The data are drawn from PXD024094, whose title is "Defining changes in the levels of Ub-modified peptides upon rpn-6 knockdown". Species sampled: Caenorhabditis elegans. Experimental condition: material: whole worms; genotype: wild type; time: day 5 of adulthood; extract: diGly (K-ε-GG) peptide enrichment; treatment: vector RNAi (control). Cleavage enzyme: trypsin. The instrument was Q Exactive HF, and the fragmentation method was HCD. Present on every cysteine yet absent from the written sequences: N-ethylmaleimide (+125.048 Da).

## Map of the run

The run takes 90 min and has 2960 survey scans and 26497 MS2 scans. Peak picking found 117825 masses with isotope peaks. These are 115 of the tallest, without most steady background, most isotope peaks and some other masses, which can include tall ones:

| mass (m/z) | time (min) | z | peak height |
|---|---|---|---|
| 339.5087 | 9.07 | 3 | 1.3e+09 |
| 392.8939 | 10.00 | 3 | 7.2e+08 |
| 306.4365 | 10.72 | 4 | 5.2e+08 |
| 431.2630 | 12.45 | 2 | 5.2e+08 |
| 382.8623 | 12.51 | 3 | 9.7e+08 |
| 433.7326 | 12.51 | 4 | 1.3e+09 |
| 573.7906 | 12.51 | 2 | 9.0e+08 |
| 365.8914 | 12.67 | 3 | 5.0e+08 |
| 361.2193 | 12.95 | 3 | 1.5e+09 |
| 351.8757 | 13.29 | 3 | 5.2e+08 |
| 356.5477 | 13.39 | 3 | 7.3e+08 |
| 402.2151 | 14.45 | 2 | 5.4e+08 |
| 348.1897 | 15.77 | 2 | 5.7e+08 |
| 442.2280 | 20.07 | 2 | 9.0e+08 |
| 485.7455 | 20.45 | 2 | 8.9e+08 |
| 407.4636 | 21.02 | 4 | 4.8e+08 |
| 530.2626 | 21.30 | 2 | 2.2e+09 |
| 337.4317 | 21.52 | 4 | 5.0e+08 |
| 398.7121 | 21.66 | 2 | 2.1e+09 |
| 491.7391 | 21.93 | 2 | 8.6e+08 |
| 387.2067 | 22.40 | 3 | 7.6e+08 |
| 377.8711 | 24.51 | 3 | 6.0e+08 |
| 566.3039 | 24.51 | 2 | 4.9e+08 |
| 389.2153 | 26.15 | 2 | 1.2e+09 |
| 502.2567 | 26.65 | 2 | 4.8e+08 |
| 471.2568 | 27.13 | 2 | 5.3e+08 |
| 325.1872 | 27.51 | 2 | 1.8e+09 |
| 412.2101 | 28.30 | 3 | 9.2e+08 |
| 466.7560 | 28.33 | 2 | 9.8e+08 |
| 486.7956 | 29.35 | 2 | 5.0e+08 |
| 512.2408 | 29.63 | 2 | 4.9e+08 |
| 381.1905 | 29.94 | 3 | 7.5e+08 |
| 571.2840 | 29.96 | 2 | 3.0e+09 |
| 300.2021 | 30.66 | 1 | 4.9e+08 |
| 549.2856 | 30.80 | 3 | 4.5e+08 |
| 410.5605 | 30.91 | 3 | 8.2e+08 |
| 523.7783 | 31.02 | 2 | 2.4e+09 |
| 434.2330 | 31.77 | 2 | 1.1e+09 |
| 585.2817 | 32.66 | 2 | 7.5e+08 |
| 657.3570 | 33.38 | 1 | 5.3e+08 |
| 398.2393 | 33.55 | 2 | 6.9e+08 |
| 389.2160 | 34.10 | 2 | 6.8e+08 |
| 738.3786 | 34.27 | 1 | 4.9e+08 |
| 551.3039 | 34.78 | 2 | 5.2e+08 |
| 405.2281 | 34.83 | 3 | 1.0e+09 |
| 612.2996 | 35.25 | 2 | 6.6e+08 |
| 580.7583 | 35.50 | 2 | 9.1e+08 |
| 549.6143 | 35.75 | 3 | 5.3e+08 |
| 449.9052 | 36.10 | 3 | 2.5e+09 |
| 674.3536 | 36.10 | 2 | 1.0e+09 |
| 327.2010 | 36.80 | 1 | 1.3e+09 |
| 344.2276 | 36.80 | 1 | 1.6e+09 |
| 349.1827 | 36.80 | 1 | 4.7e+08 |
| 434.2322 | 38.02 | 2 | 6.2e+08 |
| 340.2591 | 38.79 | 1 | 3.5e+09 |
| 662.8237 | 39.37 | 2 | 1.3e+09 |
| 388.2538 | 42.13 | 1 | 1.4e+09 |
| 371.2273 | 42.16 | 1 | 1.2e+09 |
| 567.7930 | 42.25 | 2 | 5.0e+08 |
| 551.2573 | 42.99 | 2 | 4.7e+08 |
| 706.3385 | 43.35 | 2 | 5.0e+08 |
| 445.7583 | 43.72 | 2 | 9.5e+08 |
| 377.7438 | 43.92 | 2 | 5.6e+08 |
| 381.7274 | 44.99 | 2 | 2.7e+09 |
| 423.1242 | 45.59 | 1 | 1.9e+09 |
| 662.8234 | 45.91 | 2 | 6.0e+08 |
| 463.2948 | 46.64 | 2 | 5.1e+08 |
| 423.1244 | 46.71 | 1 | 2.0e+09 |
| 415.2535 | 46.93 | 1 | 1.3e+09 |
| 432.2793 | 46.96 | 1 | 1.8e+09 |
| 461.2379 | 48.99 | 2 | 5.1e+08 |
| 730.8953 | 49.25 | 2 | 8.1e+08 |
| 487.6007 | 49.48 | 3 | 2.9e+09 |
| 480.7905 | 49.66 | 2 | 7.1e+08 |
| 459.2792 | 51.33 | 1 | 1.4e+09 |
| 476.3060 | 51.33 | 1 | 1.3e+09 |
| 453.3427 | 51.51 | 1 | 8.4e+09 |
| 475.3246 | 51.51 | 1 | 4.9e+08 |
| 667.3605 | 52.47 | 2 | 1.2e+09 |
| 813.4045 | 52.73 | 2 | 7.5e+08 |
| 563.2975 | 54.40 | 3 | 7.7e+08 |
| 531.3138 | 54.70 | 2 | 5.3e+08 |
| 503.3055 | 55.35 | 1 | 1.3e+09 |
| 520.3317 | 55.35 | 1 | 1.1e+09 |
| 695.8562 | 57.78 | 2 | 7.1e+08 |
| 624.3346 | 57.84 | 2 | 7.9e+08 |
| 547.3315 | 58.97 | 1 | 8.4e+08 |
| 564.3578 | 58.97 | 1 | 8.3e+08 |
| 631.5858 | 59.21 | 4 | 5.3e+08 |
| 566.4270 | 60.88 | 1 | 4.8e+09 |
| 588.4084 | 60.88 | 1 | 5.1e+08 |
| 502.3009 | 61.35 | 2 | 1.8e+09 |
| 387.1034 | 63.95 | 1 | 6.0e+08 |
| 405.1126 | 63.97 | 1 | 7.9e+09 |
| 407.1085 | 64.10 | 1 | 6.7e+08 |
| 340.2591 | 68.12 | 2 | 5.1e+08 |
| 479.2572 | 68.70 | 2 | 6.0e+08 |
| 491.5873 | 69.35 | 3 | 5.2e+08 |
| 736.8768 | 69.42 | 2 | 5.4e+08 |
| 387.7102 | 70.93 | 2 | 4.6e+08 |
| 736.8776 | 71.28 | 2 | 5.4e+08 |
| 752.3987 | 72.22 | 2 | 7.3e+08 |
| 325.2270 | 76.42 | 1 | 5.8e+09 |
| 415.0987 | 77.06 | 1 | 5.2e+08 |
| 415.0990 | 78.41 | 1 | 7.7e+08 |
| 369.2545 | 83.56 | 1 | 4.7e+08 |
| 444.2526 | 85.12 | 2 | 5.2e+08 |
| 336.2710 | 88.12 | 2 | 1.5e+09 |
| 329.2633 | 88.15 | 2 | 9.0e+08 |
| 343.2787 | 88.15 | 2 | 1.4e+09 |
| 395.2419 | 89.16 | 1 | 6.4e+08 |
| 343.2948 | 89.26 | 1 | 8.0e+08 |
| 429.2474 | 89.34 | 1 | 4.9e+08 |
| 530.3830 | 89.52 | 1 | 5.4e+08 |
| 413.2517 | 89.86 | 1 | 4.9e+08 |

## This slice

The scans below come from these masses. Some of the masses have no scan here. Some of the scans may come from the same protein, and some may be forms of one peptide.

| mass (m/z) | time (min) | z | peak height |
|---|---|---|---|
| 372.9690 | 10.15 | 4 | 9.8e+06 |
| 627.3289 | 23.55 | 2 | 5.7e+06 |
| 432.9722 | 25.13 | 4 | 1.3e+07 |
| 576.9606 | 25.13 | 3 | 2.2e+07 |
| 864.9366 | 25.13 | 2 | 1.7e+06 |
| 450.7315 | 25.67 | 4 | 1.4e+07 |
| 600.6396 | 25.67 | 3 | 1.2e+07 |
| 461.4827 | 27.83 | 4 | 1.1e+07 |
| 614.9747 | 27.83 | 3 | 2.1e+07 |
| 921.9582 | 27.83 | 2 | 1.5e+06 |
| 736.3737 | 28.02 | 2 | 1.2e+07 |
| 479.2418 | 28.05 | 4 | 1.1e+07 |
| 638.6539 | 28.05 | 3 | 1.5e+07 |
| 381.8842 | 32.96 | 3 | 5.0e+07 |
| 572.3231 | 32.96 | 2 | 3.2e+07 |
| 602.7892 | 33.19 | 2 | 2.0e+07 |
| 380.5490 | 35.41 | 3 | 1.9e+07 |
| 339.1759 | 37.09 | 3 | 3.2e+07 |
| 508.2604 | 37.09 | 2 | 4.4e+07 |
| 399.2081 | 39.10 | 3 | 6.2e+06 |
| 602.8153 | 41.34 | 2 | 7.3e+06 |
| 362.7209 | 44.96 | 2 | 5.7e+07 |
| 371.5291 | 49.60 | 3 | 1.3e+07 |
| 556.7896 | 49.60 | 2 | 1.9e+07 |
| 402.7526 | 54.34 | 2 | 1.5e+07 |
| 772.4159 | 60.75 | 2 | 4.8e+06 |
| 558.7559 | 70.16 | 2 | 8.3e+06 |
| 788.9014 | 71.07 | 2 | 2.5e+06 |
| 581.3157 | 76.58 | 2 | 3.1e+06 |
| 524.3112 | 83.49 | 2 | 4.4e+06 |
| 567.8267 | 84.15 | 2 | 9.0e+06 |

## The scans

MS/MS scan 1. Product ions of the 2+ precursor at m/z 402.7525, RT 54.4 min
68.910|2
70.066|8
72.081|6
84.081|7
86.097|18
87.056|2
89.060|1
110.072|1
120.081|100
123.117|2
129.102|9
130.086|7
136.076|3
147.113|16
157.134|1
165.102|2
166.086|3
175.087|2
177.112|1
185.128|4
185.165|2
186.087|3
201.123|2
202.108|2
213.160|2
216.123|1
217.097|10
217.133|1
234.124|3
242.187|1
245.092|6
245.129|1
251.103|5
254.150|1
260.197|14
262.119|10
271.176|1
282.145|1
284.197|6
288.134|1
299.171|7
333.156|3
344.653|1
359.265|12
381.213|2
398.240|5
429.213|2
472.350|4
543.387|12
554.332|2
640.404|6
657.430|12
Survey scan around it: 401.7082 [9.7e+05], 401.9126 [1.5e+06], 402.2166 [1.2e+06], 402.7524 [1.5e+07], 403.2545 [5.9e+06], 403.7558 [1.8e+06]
Fragment ions:
* 147.113 = y1
* 260.197 = y2
* 359.265 = y3
* 472.350 = y4
* 543.387 = y5
* 657.430 = y6
* 262.119 = b2
* 333.156 = b3
* 129.102 = y1-H2O
* 130.086 = y1-NH3
* 242.187 = y2-H2O
* 640.404 = y6-NH3
* 245.092 = b2-NH3
* 429.213 = b4-NH3
* 234.124 = a2
* 157.134 = int. AI-CO
* 185.128 = int. AI
* 185.165 = int. IV-CO
* 186.087 = int. NA
* 213.160 = int. IV
* 284.197 = int. AIV
* 299.171 = int. NAI
* 398.240 = int. NAIV
* 72.081 = immonium V
* 84.081 = immonium K-NH3
* 86.097 = immonium L/I
* 87.056 = immonium N
* 120.081 = immonium F
Call: FNAIVLK
Assignment confidence: firm
Other candidates: n/a
Source protein: Large ribosomal subunit protein eL18 (rpl-18, O45946)

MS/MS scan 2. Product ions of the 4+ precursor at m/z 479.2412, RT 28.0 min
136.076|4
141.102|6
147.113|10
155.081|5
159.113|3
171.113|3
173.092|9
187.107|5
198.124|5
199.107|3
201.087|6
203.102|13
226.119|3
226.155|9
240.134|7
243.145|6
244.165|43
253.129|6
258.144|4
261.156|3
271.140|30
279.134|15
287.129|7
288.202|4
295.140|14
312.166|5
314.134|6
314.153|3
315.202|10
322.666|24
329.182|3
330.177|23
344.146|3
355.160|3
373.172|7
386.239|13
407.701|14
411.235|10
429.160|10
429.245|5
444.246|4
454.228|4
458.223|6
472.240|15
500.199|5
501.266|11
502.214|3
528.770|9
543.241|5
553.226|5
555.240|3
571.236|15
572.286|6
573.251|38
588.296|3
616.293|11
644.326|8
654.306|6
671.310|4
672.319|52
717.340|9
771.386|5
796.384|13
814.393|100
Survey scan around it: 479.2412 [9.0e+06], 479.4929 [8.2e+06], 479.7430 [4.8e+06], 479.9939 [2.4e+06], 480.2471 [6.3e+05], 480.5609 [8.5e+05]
Fragment ions:
* 147.113 = y1
* 244.165 = y2
* 315.202 = y3
* 386.239 = y4
* 501.266 = y5
* 616.293 = y6
* 717.340 = y7
* 814.393 = y8
* 407.701 = y8++
* 528.770 = y9++
* 572.286 = y10++
* 201.087 = b2
* 329.182 = b3
* 458.223 = b4
* 573.251 = b5
* 287.129 = b5++
* 672.319 = b6
* 771.386 = b7
* 226.155 = y2-H2O
* 796.384 = y8-H2O
* 555.240 = b5-H2O
* 654.306 = b6-H2O
* 173.092 = a2
* 644.326 = a6
* 159.113 = int. VS-CO
* 171.113 = int. PT-CO
* 187.107 = int. VS
* 199.107 = int. PT
* 240.134 = int. AAP
* 258.144 = int. EK
* 312.166 = int. SK[GG]-H2O
* 314.134 = int. PTD
* 330.177 = int. SK[GG]
* 344.146 = int. EDV
* 355.160 = int. DAAP
* 373.172 = int. KED
* 411.235 = int. VSK[GG]-H2O
* 429.160 = int. PTDD
* 429.245 = int. VSK[GG]
* 472.240 = int. KEDV
* 500.199 = int. PTDDA
* 502.214 = int. EKED
* 571.236 = int. PTDDAA
Call: AEKEDVVSK[GG]PTDDAAPK
Assignment confidence: firm
Other candidates: n/a
Source protein: Large ribosomal subunit protein uL22 (rpl-17, Q9BL19)

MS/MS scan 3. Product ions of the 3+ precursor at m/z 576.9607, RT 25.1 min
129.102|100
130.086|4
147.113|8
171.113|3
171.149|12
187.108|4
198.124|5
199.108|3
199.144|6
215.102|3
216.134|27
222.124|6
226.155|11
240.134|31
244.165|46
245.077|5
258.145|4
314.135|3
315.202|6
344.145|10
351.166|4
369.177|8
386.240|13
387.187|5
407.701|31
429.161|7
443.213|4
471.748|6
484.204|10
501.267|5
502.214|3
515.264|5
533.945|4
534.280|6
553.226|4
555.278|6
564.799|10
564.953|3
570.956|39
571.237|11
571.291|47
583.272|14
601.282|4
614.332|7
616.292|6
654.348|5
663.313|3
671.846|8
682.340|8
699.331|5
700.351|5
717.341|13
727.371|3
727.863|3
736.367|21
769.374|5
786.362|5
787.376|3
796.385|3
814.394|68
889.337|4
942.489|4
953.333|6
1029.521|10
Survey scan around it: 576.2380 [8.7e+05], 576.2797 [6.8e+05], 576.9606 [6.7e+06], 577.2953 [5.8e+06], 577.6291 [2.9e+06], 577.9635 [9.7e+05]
Against scan 2, this peptide measures about 185.08 Da lighter. Shared peaks include that scan's y2, y3, y4, y5, y6, y7, y8 and y8++.
Fragment ions:
* 147.113 = y1
* 244.165 = y2
* 315.202 = y3
* 386.240 = y4
* 501.267 = y5
* 616.292 = y6
* 717.341 = y7
* 814.394 = y8
* 407.701 = y8++
* 942.489 = y9
* 471.748 = y9++
* 1029.521 = y10
* 515.264 = y10++
* 564.799 = y11++
* 614.332 = y12++
* 671.846 = y13++
* 736.367 = y14++
* 533.945 = y15+++
* 258.145 = b2
* 387.187 = b3
* 502.214 = b4
* 601.282 = b5
* 700.351 = b6
* 787.376 = b7
* 129.102 = y1-H2O
* 130.086 = y1-NH3
* 226.155 = y2-H2O
* 699.331 = y7-H2O
* 796.385 = y8-H2O
* 240.134 = b2-H2O
* 369.177 = b3-H2O
* 484.204 = b4-H2O
* 583.272 = b5-H2O
* 682.340 = b6-H2O
* 769.374 = b7-H2O
* 663.313 = b12-H2O++
* 570.956 = precursor-H2O+++
* 171.113 = int. PT-CO
* 171.149 = int. VV-CO
* 187.108 = int. VS
* 198.124 = int. SK-H2O
* 199.108 = int. PT
* 199.144 = int. VV
* 215.102 = int. DV
* 216.134 = int. SK
* 245.077 = int. ED
* 314.135 = int. PTD
* 344.145 = int. EDV
* 429.161 = int. PTDD
* 443.213 = int. EDVV
* 571.237 = int. PTDDAA
* 534.280 = y15+++ iso1
* 571.291 = precursor-H2O+++ iso1
Call: EKEDVVSKPTDDAAPK
Assignment confidence: firm
Other candidates: n/a
Source protein: Large ribosomal subunit protein uL22 (rpl-17, Q9BL19)

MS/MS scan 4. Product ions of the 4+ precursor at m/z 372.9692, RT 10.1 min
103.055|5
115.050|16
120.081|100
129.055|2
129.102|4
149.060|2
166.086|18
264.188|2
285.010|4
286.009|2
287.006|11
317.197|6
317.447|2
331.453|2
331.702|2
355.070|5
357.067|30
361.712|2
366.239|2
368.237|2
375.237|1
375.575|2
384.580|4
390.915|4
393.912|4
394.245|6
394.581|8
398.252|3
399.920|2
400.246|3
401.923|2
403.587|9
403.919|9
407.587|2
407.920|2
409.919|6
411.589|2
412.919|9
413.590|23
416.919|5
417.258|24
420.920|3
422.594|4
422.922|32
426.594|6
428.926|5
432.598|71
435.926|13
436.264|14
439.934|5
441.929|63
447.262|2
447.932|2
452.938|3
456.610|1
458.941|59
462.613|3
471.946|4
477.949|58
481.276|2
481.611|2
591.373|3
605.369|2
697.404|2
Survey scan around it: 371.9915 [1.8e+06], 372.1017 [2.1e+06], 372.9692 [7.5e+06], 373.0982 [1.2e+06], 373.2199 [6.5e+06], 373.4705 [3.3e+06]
Fragment ions: -
Call: no reliable match

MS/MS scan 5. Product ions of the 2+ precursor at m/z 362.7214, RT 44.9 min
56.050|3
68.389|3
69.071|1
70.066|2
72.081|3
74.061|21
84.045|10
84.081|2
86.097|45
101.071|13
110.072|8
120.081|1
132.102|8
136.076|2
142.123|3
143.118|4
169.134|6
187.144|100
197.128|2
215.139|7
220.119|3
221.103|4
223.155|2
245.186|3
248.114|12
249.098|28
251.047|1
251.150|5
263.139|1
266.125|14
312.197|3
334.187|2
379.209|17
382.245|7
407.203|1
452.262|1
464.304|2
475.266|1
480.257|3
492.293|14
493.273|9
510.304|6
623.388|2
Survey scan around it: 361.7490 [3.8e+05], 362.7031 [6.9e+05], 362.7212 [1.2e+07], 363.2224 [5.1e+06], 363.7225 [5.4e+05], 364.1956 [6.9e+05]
Fragment ions: -
Call: unassigned

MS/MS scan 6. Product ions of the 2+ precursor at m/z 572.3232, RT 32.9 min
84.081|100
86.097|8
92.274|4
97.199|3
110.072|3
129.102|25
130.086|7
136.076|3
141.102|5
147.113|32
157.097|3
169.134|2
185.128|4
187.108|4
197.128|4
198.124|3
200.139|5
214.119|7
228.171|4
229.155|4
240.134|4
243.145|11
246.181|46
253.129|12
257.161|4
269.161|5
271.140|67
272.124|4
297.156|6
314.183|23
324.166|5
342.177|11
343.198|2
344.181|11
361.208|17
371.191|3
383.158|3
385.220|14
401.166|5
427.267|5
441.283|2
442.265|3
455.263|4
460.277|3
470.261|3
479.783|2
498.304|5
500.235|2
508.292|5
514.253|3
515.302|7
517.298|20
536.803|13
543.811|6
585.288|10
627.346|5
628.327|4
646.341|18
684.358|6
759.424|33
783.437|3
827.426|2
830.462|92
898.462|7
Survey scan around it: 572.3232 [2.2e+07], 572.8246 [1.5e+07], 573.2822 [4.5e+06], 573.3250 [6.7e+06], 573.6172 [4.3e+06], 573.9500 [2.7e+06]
Fragment ions:
* 147.113 = y1
* 246.181 = y2
* 361.208 = y3
* 460.277 = y4
* 517.298 = y5
* 646.341 = y6
* 759.424 = y7
* 830.462 = y8
* 536.803 = y9++
* 314.183 = b2
* 385.220 = b3
* 498.304 = b4
* 627.346 = b5
* 783.437 = b7
* 898.462 = b8
* 129.102 = y1-H2O
* 130.086 = y1-NH3
* 228.171 = y2-H2O
* 229.155 = y2-NH3
* 343.198 = y3-H2O
* 344.181 = y3-NH3
* 442.265 = y4-H2O
* 628.327 = y6-H2O
* 297.156 = b2-NH3
* 157.097 = int. GV
* 185.128 = int. AL
* 272.124 = int. GVD
* 371.191 = int. ALEG
* 401.166 = int. EGVD
* 427.267 = int. K[GG]AL
* 84.081 = immonium K-NH3
* 86.097 = immonium L/I
Call: AK[GG]ALEGVDVK
Assignment confidence: firm
Other candidates: n/a
Source protein: Large ribosomal subunit protein P1 (rplp-1, P91913)

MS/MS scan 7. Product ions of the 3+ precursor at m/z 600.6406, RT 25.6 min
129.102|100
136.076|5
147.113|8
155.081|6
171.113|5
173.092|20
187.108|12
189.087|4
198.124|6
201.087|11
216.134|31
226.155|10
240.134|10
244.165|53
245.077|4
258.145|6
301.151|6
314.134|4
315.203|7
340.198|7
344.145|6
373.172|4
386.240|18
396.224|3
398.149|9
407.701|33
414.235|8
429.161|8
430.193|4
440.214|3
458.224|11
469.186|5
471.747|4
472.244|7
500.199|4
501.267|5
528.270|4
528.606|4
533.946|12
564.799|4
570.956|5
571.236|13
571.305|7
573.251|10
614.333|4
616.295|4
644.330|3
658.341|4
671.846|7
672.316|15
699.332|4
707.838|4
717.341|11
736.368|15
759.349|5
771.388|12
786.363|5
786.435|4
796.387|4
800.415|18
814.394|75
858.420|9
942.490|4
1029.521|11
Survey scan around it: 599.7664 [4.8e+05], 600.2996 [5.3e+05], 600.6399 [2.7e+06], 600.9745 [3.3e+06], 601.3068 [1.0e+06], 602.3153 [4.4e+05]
Compared with scan 3, this peptide measures about 71.04 Da heavier. Recurring here: that scan's y9, y9++, y10, y11++, y12++, y13++, y14++ and y15+++. Moved by the same mass: that scan's b3 to 458.224 (b4 here), b4 to 573.251 (b5 here), b5 to 672.316 (b6 here), b6 to 771.388 (b7 here), b7 to 858.420 (b8 here).
Fragment ions:
* 147.113 = y1
* 244.165 = y2
* 315.203 = y3
* 386.240 = y4
* 501.267 = y5
* 616.295 = y6
* 717.341 = y7
* 814.394 = y8
* 407.701 = y8++
* 942.490 = y9
* 471.747 = y9++
* 1029.521 = y10
* 564.799 = y11++
* 614.333 = y12++
* 671.846 = y13++
* 736.368 = y14++
* 800.415 = y15++
* 533.946 = y15+++
* 201.087 = b2
* 458.224 = b4
* 573.251 = b5
* 672.316 = b6
* 771.388 = b7
* 858.420 = b8
* 707.838 = b13++
* 129.102 = y1-H2O
* 226.155 = y2-H2O
* 699.332 = y7-H2O
* 796.387 = y8-H2O
* 440.214 = b4-H2O
* 173.092 = a2
* 187.108 = int. VS
* 198.124 = int. SK-H2O
* 216.134 = int. SK
* 240.134 = int. AAP
* 245.077 = int. ED
* 258.145 = int. EK
* 314.134 = int. PTD
* 344.145 = int. EDV
* 373.172 = int. KED
* 414.235 = int. SKPT
* 429.161 = int. PTDD
* 500.199 = int. PTDDA
* 571.236 = int. PTDDAA
Call: AEKEDVVSKPTDDAAPK
Assignment confidence: firm
Other candidates: n/a
Source protein: Large ribosomal subunit protein uL22 (rpl-17, Q9BL19)

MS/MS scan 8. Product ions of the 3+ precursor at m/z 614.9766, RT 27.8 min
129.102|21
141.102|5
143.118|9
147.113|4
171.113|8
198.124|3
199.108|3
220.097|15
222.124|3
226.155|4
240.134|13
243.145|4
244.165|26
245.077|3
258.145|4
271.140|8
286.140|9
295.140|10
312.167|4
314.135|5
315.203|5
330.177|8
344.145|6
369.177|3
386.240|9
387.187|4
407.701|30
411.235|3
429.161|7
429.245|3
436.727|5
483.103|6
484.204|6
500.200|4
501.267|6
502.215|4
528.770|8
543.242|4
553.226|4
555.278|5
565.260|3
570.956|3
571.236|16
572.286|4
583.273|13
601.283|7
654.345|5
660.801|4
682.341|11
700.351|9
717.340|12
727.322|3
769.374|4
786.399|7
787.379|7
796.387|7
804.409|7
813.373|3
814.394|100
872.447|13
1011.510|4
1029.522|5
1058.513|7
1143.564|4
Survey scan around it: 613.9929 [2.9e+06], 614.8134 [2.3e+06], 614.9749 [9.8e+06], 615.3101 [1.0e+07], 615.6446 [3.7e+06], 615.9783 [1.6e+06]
Compared with scan 2, this peptide measures about 71.03 Da lighter. The peaks in common include that scan's y3, y4, y5, y7, y8, y8++, y9++ and y10++. Moved by the same mass: that scan's b4 to 387.187 (b3 here), b5 to 502.215 (b4 here), b6 to 601.283 (b5 here), b7 to 700.351 (b6 here).
Fragment ions:
* 147.113 = y1
* 244.165 = y2
* 315.203 = y3
* 386.240 = y4
* 501.267 = y5
* 717.340 = y7
* 814.394 = y8
* 407.701 = y8++
* 528.770 = y9++
* 1143.564 = y10
* 572.286 = y10++
* 258.145 = b2
* 387.187 = b3
* 502.215 = b4
* 601.283 = b5
* 700.351 = b6
* 787.379 = b7
* 1029.522 = b8
* 129.102 = y1-H2O
* 226.155 = y2-H2O
* 796.387 = y8-H2O
* 240.134 = b2-H2O
* 369.177 = b3-H2O
* 484.204 = b4-H2O
* 583.273 = b5-H2O
* 682.341 = b6-H2O
* 769.374 = b7-H2O
* 1011.510 = b8-H2O
* 555.278 = b9-NH3++
* 171.113 = int. PT-CO
* 199.108 = int. PT
* 245.077 = int. ED
* 312.167 = int. SK[GG]-H2O
* 314.135 = int. PTD
* 330.177 = int. SK[GG]
* 344.145 = int. EDV
* 411.235 = int. VSK[GG]-H2O
* 429.161 = int. PTDD
* 429.245 = int. VSK[GG]
* 500.200 = int. PTDDA
* 571.236 = int. PTDDAA
Call: EKEDVVSK[GG]PTDDAAPK
Assignment confidence: firm
Other candidates: n/a
Source protein: Large ribosomal subunit protein uL22 (rpl-17, Q9BL19)

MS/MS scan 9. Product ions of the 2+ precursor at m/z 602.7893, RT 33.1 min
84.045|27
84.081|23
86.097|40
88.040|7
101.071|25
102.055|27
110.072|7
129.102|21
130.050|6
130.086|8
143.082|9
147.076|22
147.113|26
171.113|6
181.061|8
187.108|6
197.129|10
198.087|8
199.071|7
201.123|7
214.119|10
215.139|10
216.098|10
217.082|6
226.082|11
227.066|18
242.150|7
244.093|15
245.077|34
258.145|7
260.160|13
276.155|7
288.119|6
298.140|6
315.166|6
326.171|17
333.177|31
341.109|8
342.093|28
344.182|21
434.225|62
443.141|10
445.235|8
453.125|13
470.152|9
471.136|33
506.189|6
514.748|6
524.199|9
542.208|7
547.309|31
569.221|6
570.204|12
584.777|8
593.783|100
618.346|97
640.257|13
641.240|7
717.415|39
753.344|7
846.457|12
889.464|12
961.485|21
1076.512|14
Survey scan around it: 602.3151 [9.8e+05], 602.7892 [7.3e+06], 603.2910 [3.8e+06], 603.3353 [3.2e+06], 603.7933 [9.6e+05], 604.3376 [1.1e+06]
Fragment ions:
* 147.113 = y1
* 276.155 = y2
* 333.177 = y3
* 434.225 = y4
* 547.309 = y5
* 618.346 = y6
* 717.415 = y7
* 846.457 = y8
* 961.485 = y9
* 1076.512 = y10
* 244.093 = b2
* 129.102 = y1-H2O
* 130.086 = y1-NH3
* 258.145 = y2-H2O
* 315.166 = y3-H2O
* 226.082 = b2-H2O
* 227.066 = b2-NH3
* 341.109 = b3-H2O
* 342.093 = b3-NH3
* 470.152 = b4-H2O
* 471.136 = b4-NH3
* 569.221 = b5-H2O
* 570.204 = b5-NH3
* 640.257 = b6-H2O
* 641.240 = b6-NH3
* 753.344 = b7-H2O
* 101.071 = a1
* 216.098 = a2
* 593.783 = precursor-H2O++
* 171.113 = int. VA
* 197.129 = int. IT-H2O
* 215.139 = int. IT
* 217.082 = int. DE-CO
* 245.077 = int. DE
* 288.119 = int. TGE
* 84.045 = immonium E-H2O
* 84.081 = immonium K-NH3
* 86.097 = immonium L/I
* 88.040 = immonium D
* 102.055 = immonium E
Call: QDDEVAITGEK
Assignment confidence: firm
Other candidates: n/a
Source protein: Large ribosomal subunit protein P1 (rplp-1, P91913)

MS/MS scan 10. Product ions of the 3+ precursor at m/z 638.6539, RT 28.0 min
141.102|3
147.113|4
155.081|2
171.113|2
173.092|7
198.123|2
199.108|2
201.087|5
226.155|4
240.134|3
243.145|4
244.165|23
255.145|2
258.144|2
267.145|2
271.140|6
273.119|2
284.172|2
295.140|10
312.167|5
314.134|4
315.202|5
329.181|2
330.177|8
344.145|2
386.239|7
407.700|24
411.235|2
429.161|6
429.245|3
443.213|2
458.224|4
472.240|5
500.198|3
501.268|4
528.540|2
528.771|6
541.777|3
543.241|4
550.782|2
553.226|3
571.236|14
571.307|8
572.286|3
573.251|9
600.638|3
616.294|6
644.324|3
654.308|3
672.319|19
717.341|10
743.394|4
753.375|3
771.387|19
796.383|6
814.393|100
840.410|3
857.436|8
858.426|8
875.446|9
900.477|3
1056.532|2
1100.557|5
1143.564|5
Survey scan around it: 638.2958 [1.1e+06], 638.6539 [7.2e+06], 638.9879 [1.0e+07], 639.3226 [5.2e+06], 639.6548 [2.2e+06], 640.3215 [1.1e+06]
Same neutral mass as scan 2, in a different charge state and at about the same time. The peaks in common include scan 2's y4, y5, y6, y7, y8, y8++, y9++ and y10++.
Fragment ions:
* 147.113 = y1
* 244.165 = y2
* 315.202 = y3
* 386.239 = y4
* 501.268 = y5
* 616.294 = y6
* 717.341 = y7
* 814.393 = y8
* 407.700 = y8++
* 1056.532 = y9
* 528.771 = y9++
* 1143.564 = y10
* 572.286 = y10++
* 857.436 = y15++
* 201.087 = b2
* 329.181 = b3
* 458.224 = b4
* 573.251 = b5
* 672.319 = b6
* 771.387 = b7
* 858.426 = b8
* 1100.557 = b9
* 550.782 = b9++
* 226.155 = y2-H2O
* 796.383 = y8-H2O
* 654.308 = b6-H2O
* 753.375 = b7-H2O
* 840.410 = b8-H2O
* 541.777 = b9-H2O++
* 173.092 = a2
* 644.324 = a6
* 743.394 = a7
* 171.113 = int. PT-CO
* 199.108 = int. PT
* 240.134 = int. AAP
* 258.144 = int. EK
* 312.167 = int. SK[GG]-H2O
* 314.134 = int. PTD
* 330.177 = int. SK[GG]
* 344.145 = int. EDV
* 411.235 = int. VSK[GG]-H2O
* 429.161 = int. PTDD
* 429.245 = int. VSK[GG]
* 443.213 = int. EDVV
* 472.240 = int. KEDV
* 500.198 = int. PTDDA
* 571.236 = int. PTDDAA
Call: AEKEDVVSK[GG]PTDDAAPK
Assignment confidence: firm
Other candidates: n/a
Source protein: Large ribosomal subunit protein uL22 (rpl-17, Q9BL19)

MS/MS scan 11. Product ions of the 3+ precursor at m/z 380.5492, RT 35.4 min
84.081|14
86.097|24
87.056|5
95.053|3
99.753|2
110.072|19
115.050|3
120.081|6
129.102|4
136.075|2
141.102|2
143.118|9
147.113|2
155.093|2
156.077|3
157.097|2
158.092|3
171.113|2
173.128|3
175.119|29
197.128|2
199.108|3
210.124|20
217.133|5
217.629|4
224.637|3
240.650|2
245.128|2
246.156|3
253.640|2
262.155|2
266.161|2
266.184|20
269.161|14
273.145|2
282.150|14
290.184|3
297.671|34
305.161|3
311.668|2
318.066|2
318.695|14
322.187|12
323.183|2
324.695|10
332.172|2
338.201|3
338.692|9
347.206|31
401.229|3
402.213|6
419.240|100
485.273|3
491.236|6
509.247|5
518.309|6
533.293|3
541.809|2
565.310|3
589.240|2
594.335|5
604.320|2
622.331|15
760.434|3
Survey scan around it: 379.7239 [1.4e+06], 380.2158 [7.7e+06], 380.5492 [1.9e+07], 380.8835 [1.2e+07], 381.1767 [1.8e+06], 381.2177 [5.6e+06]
Fragment ions:
* 175.119 = y1
* 322.187 = y2
* 419.240 = y3
* 210.124 = y3++
* 518.309 = y4
* 760.434 = y6
* 509.247 = b3
* 622.331 = b4
* 311.668 = b4++
* 158.092 = y1-NH3
* 305.161 = y2-NH3
* 401.229 = y3-H2O
* 402.213 = y3-NH3
* 491.236 = b3-H2O
* 604.320 = b4-H2O
* 594.335 = a4
* 197.128 = int. VP
* 217.133 = int. PF-CO
* 245.128 = int. PF
* 485.273 = int. K[GG]EI
* 86.097 = immonium L/I
* 110.072 = immonium H
* 120.081 = immonium F
Call: HK[GG]EIVPFR
Assignment confidence: firm
Other candidates: n/a
Source protein: Large ribosomal subunit protein uL22 (rpl-17, Q9BL19)

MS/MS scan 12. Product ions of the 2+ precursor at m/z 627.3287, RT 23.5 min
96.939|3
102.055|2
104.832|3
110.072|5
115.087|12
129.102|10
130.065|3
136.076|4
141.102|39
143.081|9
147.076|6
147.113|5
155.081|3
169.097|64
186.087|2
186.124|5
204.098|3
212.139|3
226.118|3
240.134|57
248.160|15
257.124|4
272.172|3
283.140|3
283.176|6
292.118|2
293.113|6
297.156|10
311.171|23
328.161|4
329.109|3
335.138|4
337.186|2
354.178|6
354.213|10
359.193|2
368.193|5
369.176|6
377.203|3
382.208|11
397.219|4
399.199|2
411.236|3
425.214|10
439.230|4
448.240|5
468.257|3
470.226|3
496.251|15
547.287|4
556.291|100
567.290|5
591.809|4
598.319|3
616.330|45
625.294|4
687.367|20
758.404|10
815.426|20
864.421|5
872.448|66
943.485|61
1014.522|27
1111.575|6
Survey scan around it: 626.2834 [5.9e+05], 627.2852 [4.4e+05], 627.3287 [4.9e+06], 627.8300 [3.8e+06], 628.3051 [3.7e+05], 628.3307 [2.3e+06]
Fragment ions:
* 147.113 = y1
* 248.160 = y2
* 377.203 = y3
* 448.240 = y4
* 616.330 = y6
* 687.367 = y7
* 758.404 = y8
* 815.426 = y9
* 872.448 = y10
* 943.485 = y11
* 1014.522 = y12
* 1111.575 = y13
* 556.291 = y13++
* 591.809 = y14++
* 143.081 = b2
* 240.134 = b3
* 311.171 = b4
* 382.208 = b5
* 439.230 = b6
* 496.251 = b7
* 567.290 = b8
* 129.102 = y1-H2O
* 359.193 = y3-H2O
* 598.319 = y6-H2O
* 547.287 = y13-H2O++
* 115.087 = a2
* 212.139 = a3
* 283.176 = a4
* 354.213 = a5
* 411.236 = a6
* 468.257 = a7
* 141.102 = int. AP-CO
* 169.097 = int. AP
* 186.087 = int. AGG
* 257.124 = int. AAGG
* 297.156 = int. PAAG
* 354.178 = int. PAAGG
* 369.176 = int. PAAE
* 425.214 = int. PAAGGA
* 470.226 = int. PAAET
* 102.055 = immonium E
Call: AAPAAGGAAPAAETK
Assignment confidence: firm
Other candidates: n/a
Source protein: Large ribosomal subunit protein P1 (rplp-1, P91913)

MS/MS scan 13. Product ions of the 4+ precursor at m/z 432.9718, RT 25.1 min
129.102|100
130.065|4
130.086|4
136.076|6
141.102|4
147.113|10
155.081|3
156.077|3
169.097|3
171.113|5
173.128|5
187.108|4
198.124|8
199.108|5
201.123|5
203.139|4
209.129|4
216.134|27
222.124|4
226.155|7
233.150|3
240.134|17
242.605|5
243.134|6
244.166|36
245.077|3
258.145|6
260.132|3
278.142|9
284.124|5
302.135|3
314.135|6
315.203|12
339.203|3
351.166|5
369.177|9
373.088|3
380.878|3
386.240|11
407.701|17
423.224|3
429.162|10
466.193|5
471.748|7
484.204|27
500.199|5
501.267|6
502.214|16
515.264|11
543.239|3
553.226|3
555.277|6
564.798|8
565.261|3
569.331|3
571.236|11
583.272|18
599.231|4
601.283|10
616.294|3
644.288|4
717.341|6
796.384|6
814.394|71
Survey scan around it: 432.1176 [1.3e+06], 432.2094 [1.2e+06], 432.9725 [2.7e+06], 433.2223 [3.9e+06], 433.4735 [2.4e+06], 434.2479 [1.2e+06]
Same neutral mass as scan 3, in a different charge state and at about the same time. Recurring here: that scan's y5, y6, y7, y8, y8++, y9++, y10++ and y11++.
Fragment ions:
* 147.113 = y1
* 244.166 = y2
* 315.203 = y3
* 386.240 = y4
* 501.267 = y5
* 616.294 = y6
* 717.341 = y7
* 814.394 = y8
* 407.701 = y8++
* 471.748 = y9++
* 515.264 = y10++
* 564.798 = y11++
* 258.145 = b2
* 502.214 = b4
* 601.283 = b5
* 129.102 = y1-H2O
* 130.086 = y1-NH3
* 226.155 = y2-H2O
* 796.384 = y8-H2O
* 240.134 = b2-H2O
* 369.177 = b3-H2O
* 484.204 = b4-H2O
* 242.605 = b4-H2O++
* 583.272 = b5-H2O
* 141.102 = int. AP-CO
* 169.097 = int. AP
* 171.113 = int. PT-CO
* 187.108 = int. VS
* 198.124 = int. SK-H2O
* 199.108 = int. PT
* 216.134 = int. SK
* 245.077 = int. ED
* 314.135 = int. PTD
* 429.162 = int. PTDD
* 500.199 = int. PTDDA
* 571.236 = int. PTDDAA
Call: EKEDVVSKPTDDAAPK
Assignment confidence: firm
Other candidates: n/a
Source protein: Large ribosomal subunit protein uL22 (rpl-17, Q9BL19)

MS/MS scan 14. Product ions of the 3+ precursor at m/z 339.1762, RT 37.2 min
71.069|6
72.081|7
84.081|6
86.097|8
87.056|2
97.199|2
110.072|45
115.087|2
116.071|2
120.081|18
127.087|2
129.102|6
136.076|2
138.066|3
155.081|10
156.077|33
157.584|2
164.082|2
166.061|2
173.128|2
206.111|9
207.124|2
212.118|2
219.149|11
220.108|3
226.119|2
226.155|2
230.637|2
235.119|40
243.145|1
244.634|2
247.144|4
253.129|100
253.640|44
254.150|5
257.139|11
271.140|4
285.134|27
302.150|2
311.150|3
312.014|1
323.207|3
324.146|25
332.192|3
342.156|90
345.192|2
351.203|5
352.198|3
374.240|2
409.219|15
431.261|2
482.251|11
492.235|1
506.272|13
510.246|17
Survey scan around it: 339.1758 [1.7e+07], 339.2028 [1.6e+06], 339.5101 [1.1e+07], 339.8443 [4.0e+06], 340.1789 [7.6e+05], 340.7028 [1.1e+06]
Fragment ions:
* 156.077 = y1
* 253.129 = y2
* 352.198 = y3
* 409.219 = y4
* 506.272 = y5
* 253.640 = y5++
* 285.134 = b2
* 342.156 = b3
* 220.108 = b4++
* 510.246 = b5
* 138.066 = y1-H2O
* 235.119 = y2-H2O
* 324.146 = b3-H2O
* 492.235 = b5-H2O
* 257.139 = a2
* 482.251 = a5
* 127.087 = int. GP-CO
* 155.081 = int. GP
* 226.119 = int. GPA
* 254.150 = int. PGV
* 302.150 = int. FGP
* 351.203 = int. PGVP
* 72.081 = immonium V
* 110.072 = immonium H
* 120.081 = immonium F
Call: HFGPAPGVPH
Assignment confidence: firm
Other candidates: n/a
Source protein: Large ribosomal subunit protein eL18 (rpl-18, O45946)

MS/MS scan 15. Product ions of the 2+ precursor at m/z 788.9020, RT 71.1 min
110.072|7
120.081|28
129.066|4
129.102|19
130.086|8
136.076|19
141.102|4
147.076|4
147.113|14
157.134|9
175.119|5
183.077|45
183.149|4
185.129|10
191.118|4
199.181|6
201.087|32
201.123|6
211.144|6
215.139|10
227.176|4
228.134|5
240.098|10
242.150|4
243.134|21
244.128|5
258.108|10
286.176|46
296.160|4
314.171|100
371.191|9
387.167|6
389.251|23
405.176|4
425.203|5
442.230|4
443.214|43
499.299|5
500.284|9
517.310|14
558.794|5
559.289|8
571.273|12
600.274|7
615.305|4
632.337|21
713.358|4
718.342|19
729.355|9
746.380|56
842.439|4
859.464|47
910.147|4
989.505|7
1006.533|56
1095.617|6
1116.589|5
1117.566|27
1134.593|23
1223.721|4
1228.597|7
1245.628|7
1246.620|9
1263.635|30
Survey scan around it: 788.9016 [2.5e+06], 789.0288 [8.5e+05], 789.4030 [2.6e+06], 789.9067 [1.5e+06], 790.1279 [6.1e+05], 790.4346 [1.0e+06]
Fragment ions:
* 147.113 = y1
* 389.251 = y2
* 517.310 = y3
* 632.337 = y4
* 746.380 = y5
* 859.464 = y6
* 1006.533 = y7
* 1134.593 = y8
* 1263.635 = y9
* 201.087 = b2
* 314.171 = b3
* 443.214 = b4
* 571.273 = b5
* 718.342 = b6
* 129.102 = y1-H2O
* 130.086 = y1-NH3
* 499.299 = y3-H2O
* 500.284 = y3-NH3
* 615.305 = y4-NH3
* 729.355 = y5-NH3
* 842.439 = y6-NH3
* 989.505 = y7-NH3
* 1116.589 = y8-H2O
* 1117.566 = y8-NH3
* 558.794 = y8-H2O++
* 559.289 = y8-NH3++
* 1245.628 = y9-H2O
* 183.077 = b2-H2O
* 296.160 = b3-H2O
* 425.203 = b4-H2O
* 286.176 = a3
* 157.134 = int. AL-CO
* 185.129 = int. AL
* 215.139 = int. LE-CO
* 228.134 = int. IN
* 240.098 = int. EQ-H2O
* 243.134 = int. LE
* 258.108 = int. EQ
* 371.191 = int. LEQ
* 387.167 = int. EQF-H2O
* 405.176 = int. EQF
* 442.230 = int. ALEQ
* 600.274 = int. NDQK[GG]
* 120.081 = immonium F
* 1246.620 = y9-H2O iso1
Call: [Acetyl]-SALEQFINDQK[GG]K
Assignment confidence: firm
Other candidates: n/a
Source protein: Vesicle transport protein (sftd-3, G5EDD5)

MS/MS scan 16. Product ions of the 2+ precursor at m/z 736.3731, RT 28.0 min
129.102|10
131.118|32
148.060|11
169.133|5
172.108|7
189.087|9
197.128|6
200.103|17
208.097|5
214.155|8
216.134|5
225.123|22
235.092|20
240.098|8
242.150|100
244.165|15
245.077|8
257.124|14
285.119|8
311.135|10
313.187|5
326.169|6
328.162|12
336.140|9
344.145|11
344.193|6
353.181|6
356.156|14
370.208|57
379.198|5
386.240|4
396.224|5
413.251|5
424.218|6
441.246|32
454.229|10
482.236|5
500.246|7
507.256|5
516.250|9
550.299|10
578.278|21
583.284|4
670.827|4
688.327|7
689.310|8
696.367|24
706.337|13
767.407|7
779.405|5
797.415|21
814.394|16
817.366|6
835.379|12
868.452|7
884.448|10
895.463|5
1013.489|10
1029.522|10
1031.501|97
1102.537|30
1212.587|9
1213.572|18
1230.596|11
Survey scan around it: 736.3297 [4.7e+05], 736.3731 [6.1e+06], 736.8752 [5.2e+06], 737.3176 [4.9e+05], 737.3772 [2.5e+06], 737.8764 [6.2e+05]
Compared with scan 13, the neutral mass is about 257.13 Da lighter. Shared peaks include scan 13's y2, y4 and y8.
Fragment ions:
* 244.165 = y2
* 386.240 = y4
* 814.394 = y8
* 1029.522 = y10
* 245.077 = b2
* 344.145 = b3
* 129.102 = y1-H2O
Call: EDVVSKPTDDAAPK
Assignment confidence: good
Other candidates: n/a
Source protein: Large ribosomal subunit protein uL22 (rpl-17, Q9BL19)

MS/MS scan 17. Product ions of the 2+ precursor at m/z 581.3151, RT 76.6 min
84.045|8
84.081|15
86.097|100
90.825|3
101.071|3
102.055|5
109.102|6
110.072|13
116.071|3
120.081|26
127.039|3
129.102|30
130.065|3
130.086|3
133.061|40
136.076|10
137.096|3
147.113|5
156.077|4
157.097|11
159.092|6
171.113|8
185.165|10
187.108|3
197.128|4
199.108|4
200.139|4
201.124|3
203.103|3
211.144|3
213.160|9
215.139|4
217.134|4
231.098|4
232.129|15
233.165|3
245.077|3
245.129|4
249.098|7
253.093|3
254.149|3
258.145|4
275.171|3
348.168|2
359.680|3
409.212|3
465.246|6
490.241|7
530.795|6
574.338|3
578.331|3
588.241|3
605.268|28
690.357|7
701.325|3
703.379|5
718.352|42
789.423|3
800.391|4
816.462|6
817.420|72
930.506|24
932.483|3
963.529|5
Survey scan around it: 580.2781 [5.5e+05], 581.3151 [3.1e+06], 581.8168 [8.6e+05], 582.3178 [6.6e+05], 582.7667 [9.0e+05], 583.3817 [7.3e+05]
Fragment ions:
* 147.113 = y1
* 275.171 = y2
* 574.338 = y4
* 703.379 = y5
* 816.462 = y6
* 963.529 = y7
* 530.795 = y8++
* 199.108 = b2
* 129.102 = y1-H2O
* 130.086 = y1-NH3
* 258.145 = y2-NH3
* 171.113 = a2
* 84.045 = immonium E-H2O
* 84.081 = immonium K-NH3
* 86.097 = immonium L/I
* 101.071 = immonium Q
* 102.055 = immonium E
* 120.081 = immonium F
* 159.092 = immonium W
Call: TPFLEWIQK
Assignment confidence: good
Other candidates: n/a
Source protein: Putative aminopeptidase-2 (T16G12.1, Q22531)

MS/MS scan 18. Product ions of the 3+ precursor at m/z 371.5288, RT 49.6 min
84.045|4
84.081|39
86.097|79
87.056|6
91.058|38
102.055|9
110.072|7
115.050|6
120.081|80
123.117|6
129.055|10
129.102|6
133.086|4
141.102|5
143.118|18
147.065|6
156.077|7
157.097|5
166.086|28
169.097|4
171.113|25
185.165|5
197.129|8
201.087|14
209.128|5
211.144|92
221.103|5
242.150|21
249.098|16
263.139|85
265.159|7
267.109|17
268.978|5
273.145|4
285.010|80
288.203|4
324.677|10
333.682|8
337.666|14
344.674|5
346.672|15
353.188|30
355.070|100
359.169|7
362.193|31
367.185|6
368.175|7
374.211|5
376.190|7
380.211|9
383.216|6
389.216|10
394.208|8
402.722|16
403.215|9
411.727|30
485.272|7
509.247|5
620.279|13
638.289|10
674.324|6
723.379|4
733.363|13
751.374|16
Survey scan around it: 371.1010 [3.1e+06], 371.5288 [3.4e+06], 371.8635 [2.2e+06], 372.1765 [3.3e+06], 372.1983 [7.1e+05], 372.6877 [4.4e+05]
Fragment ions:
* 166.086 = y1
* 263.139 = y2
* 267.109 = b2
* 509.247 = b3
* 638.289 = b4
* 751.374 = b5
* 376.190 = b5++
* 249.098 = b2-H2O
* 620.279 = b4-H2O
* 733.363 = b5-H2O
* 367.185 = b5-H2O++
* 102.055 = a1
* 723.379 = a5
* 485.272 = int. K[GG]EI
* 84.045 = immonium E-H2O
* 86.097 = immonium L/I
* 110.072 = immonium H
* 120.081 = immonium F
Call: EHK[GG]EIVPF
Assignment confidence: firm
Other candidates: n/a
Source protein: Large ribosomal subunit protein uL22 (rpl-17, Q9BL19)

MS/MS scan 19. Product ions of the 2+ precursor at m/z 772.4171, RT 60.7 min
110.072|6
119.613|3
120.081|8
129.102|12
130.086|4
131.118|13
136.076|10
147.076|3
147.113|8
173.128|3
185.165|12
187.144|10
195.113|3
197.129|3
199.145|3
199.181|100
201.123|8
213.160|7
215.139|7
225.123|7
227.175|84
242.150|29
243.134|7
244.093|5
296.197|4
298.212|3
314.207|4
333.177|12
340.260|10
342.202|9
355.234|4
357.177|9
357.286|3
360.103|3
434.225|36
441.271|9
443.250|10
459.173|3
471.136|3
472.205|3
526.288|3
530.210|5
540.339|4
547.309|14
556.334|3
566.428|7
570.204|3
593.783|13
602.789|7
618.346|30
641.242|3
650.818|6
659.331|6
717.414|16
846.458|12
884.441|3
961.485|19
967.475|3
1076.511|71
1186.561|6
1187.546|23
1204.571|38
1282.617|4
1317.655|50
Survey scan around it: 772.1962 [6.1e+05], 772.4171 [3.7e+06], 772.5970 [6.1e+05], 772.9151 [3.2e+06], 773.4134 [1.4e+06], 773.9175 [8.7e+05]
Compared with scan 9, the neutral mass is about 339.26 Da heavier. The peaks in common include that scan's y3, y4, y5, y6, y7, y8, y9 and y10.
Fragment ions:
* 147.113 = y1
* 333.177 = y3
* 434.225 = y4
* 547.309 = y5
* 618.346 = y6
* 717.414 = y7
* 846.458 = y8
* 961.485 = y9
* 1076.511 = y10
* 1204.571 = y11
* 602.789 = y11++
* 1317.655 = y12
* 659.331 = y12++
* 227.175 = b2
* 340.260 = b3
* 129.102 = y1-H2O
* 130.086 = y1-NH3
* 1186.561 = y11-H2O
* 1187.546 = y11-NH3
* 593.783 = y11-H2O++
* 650.818 = y12-NH3++
* 199.181 = a2
* 187.144 = int. IT-CO
* 197.129 = int. IT-H2O
* 215.139 = int. IT
* 242.150 = int. LQ
* 244.093 = int. QD
* 355.234 = int. ILQ
* 357.177 = int. LQD
* 360.103 = int. DDE
* 459.173 = int. DDEV
* 472.205 = int. LQDD
Call: LILQDDEVAITGEK
Assignment confidence: firm
Other candidates: n/a
Source protein: Large ribosomal subunit protein P1 (rplp-1, P91913)

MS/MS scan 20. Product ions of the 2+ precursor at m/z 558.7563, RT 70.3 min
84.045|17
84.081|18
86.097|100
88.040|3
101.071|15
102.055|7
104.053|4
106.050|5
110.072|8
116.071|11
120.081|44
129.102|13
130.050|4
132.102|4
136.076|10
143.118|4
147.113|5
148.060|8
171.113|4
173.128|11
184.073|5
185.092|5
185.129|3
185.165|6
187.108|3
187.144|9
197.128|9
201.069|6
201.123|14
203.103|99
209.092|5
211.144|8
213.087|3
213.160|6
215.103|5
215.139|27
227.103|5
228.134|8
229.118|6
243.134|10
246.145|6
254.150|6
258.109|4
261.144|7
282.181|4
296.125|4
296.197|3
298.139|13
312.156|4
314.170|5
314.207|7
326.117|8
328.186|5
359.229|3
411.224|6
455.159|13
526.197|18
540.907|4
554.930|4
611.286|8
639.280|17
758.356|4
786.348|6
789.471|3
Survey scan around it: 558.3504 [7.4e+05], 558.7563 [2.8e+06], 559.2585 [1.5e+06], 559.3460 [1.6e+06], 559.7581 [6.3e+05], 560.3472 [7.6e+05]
Fragment ions: -
Call: no confident match

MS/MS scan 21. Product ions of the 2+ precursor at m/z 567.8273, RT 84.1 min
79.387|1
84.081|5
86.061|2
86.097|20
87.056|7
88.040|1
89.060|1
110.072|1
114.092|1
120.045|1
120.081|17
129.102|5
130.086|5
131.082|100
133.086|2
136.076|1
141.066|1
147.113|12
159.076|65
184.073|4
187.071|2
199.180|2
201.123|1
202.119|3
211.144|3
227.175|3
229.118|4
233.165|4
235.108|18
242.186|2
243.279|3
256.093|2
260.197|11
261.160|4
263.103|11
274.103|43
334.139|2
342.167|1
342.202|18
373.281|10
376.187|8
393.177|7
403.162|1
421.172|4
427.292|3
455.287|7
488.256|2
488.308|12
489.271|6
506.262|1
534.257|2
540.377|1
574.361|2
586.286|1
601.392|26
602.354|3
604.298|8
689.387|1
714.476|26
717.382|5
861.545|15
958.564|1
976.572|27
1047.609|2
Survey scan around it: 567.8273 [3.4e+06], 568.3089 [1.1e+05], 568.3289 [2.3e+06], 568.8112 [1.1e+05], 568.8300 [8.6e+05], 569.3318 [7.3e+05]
Fragment ions:
* 147.113 = y1
* 260.197 = y2
* 373.281 = y3
* 488.308 = y4
* 601.392 = y5
* 714.476 = y6
* 861.545 = y7
* 976.572 = y8
* 1047.609 = y9
* 159.076 = b2
* 274.103 = b3
* 421.172 = b4
* 534.257 = b5
* 129.102 = y1-H2O
* 130.086 = y1-NH3
* 242.186 = y2-H2O
* 958.564 = y8-H2O
* 141.066 = b2-H2O
* 256.093 = b3-H2O
* 403.162 = b4-H2O
* 131.082 = a2
* 393.177 = a4
* 506.262 = a5
* 187.071 = int. AD
* 199.180 = int. LL-CO
* 201.123 = int. LD-CO
* 227.175 = int. LL
* 229.118 = int. LD
* 233.165 = int. FL-CO
* 235.108 = int. DF-CO
* 261.160 = int. FL
* 263.103 = int. DF
* 334.139 = int. ADF
* 342.202 = int. LLD
* 376.187 = int. DFL
* 455.287 = int. LLDL
* 489.271 = int. DFLL
* 84.081 = immonium K-NH3
* 86.097 = immonium L/I
* 88.040 = immonium D
* 120.081 = immonium F
Call: SADFLLDLLK
Assignment confidence: firm
Other candidates: n/a
Source protein: Large ribosomal subunit protein uL22 (rpl-17, Q9BL19)

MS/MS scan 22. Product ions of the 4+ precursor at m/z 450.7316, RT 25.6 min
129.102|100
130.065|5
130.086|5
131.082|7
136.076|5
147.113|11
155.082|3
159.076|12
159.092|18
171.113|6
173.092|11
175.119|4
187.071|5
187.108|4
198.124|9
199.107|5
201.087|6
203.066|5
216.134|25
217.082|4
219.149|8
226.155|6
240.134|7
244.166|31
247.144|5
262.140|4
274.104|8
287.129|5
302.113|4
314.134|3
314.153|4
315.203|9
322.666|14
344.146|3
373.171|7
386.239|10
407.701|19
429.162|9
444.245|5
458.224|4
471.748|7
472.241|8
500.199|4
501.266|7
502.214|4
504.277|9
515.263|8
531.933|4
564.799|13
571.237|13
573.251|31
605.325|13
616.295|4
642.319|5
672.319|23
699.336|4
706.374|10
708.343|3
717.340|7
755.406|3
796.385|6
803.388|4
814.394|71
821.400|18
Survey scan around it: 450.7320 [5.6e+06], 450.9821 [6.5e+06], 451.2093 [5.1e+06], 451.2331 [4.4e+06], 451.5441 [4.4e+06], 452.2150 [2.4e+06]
The same neutral mass as scan 7, in a different charge state and at about the same time. Shared peaks include scan 7's y4, y5, y6, y7, y8, y8++, y9++ and y11++.
Fragment ions:
* 147.113 = y1
* 244.166 = y2
* 315.203 = y3
* 386.239 = y4
* 501.266 = y5
* 616.295 = y6
* 717.340 = y7
* 814.394 = y8
* 407.701 = y8++
* 471.748 = y9++
* 515.263 = y10++
* 564.799 = y11++
* 201.087 = b2
* 458.224 = b4
* 573.251 = b5
* 287.129 = b5++
* 672.319 = b6
* 129.102 = y1-H2O
* 130.086 = y1-NH3
* 226.155 = y2-H2O
* 699.336 = y7-H2O
* 796.385 = y8-H2O
* 605.325 = y12-H2O++
* 173.092 = a2
* 159.076 = int. DA-CO
* 171.113 = int. PT-CO
* 187.071 = int. DA
* 187.108 = int. VS
* 198.124 = int. SK-H2O
* 199.107 = int. PT
* 216.134 = int. SK
* 217.082 = int. TD
* 240.134 = int. AAP
* 314.134 = int. PTD
* 344.146 = int. EDV
* 373.171 = int. KED
* 429.162 = int. PTDD
* 472.241 = int. KEDV
* 500.199 = int. PTDDA
* 502.214 = int. EKED
* 571.237 = int. PTDDAA
Call: AEKEDVVSKPTDDAAPK
Assignment confidence: firm
Other candidates: n/a
Source protein: Large ribosomal subunit protein uL22 (rpl-17, Q9BL19)

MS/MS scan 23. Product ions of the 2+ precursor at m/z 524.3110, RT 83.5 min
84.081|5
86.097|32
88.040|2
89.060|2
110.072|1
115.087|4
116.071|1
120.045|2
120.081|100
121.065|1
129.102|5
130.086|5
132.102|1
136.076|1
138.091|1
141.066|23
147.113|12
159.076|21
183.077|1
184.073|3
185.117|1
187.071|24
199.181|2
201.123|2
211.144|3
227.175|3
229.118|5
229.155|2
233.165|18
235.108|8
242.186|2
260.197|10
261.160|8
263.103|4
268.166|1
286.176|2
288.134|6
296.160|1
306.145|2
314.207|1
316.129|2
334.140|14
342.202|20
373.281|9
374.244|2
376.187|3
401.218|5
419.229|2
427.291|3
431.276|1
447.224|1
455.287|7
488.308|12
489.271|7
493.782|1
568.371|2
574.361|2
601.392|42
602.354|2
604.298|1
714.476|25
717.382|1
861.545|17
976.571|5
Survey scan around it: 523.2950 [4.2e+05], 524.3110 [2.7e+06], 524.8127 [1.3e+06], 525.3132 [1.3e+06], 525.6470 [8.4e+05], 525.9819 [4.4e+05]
Relative to scan 21, this peptide measures about 87.03 Da lighter. Recurring here: that scan's y1, y2, y3, y4, y5, y6, y7 and y8. Shifted by that mass: scan 21's b3 to 187.071 (b2 here), b4 to 334.140 (b3 here), b5 to 447.224 (b4 here).
Fragment ions:
* 147.113 = y1
* 260.197 = y2
* 373.281 = y3
* 488.308 = y4
* 601.392 = y5
* 714.476 = y6
* 861.545 = y7
* 431.276 = y7++
* 976.571 = y8
* 187.071 = b2
* 334.140 = b3
* 447.224 = b4
* 129.102 = y1-H2O
* 130.086 = y1-NH3
* 242.186 = y2-H2O
* 316.129 = b3-H2O
* 159.076 = a2
* 306.145 = a3
* 419.229 = a4
* 199.181 = int. LL-CO
* 201.123 = int. LD-CO
* 227.175 = int. LL
* 229.118 = int. LD
* 233.165 = int. FL-CO
* 235.108 = int. DF-CO
* 261.160 = int. FL
* 263.103 = int. DF
* 342.202 = int. LLD
* 374.244 = int. FLL
* 376.187 = int. DFL
* 455.287 = int. LLDL
* 489.271 = int. DFLL
* 84.081 = immonium K-NH3
* 86.097 = immonium L/I
* 88.040 = immonium D
* 120.081 = immonium F
Call: ADFLLDLLK
Assignment confidence: good
Other candidates: n/a
Source protein: Large ribosomal subunit protein uL22 (rpl-17, Q9BL19)

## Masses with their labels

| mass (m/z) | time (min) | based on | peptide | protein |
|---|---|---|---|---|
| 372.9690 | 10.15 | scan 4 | not assigned | - |
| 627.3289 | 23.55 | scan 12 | AAPAAGGAAPAAETK | rplp-1 |
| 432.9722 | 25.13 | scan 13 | EKEDVVSKPTDDAAPK | rpl-17 |
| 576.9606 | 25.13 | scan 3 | EKEDVVSKPTDDAAPK | rpl-17 |
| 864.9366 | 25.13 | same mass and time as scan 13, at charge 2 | EKEDVVSKPTDDAAPK | rpl-17 |
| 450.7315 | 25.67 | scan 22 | AEKEDVVSKPTDDAAPK | rpl-17 |
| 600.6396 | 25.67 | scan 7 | AEKEDVVSKPTDDAAPK | rpl-17 |
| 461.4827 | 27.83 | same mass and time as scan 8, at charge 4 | EKEDVVSK[GG]PTDDAAPK | rpl-17 |
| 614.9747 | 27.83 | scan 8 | EKEDVVSK[GG]PTDDAAPK | rpl-17 |
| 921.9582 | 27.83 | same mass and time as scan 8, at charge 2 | EKEDVVSK[GG]PTDDAAPK | rpl-17 |
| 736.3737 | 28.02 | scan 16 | EDVVSKPTDDAAPK | rpl-17 |
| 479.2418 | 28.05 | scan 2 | AEKEDVVSK[GG]PTDDAAPK | rpl-17 |
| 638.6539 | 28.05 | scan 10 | AEKEDVVSK[GG]PTDDAAPK | rpl-17 |
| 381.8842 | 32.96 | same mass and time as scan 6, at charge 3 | AK[GG]ALEGVDVK | rplp-1 |
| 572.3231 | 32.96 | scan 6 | AK[GG]ALEGVDVK | rplp-1 |
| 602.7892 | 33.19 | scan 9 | QDDEVAITGEK | rplp-1 |
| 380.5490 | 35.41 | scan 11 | HK[GG]EIVPFR | rpl-17 |
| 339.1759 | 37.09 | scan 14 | HFGPAPGVPH | rpl-18 |
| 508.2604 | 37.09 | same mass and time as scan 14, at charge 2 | HFGPAPGVPH | rpl-18 |
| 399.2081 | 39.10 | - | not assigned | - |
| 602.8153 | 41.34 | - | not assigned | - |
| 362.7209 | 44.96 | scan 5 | not assigned | - |
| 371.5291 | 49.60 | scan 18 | EHK[GG]EIVPF | rpl-17 |
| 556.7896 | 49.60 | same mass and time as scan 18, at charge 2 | EHK[GG]EIVPF | rpl-17 |
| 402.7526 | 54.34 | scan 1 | FNAIVLK | rpl-18 |
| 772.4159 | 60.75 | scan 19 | LILQDDEVAITGEK | rplp-1 |
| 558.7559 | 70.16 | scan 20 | not assigned | - |
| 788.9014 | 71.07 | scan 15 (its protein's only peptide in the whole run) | [Acetyl]-SALEQFINDQK[GG]K | sftd-3 (rests on one peptide) |
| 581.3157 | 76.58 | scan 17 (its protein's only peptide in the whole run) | TPFLEWIQK | T16G12.1 (rests on one peptide) |
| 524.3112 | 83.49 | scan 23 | ADFLLDLLK | rpl-17 |
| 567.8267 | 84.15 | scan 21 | SADFLLDLLK | rpl-17 |

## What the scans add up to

- Scans 1 and 14: 2 peptides of Large ribosomal subunit protein eL18 (rpl-18, O45946). These scans cover residues 43-49 and 151-160 of its 188 residues.
- Scans 2, 3, 7, 8, 10, 11, 13, 16, 18, 21, 22 and 23: 7 peptides of Large ribosomal subunit protein uL22 (rpl-17, Q9BL19). These scans cover residues 55-63, 89-98 and 153-169 of its 187 residues.
- Scans 6, 9, 12 and 19: 4 peptides of Large ribosomal subunit protein P1 (rplp-1, P91913). These scans cover residues 14-27, 48-57 and 78-92 of its 111 residues.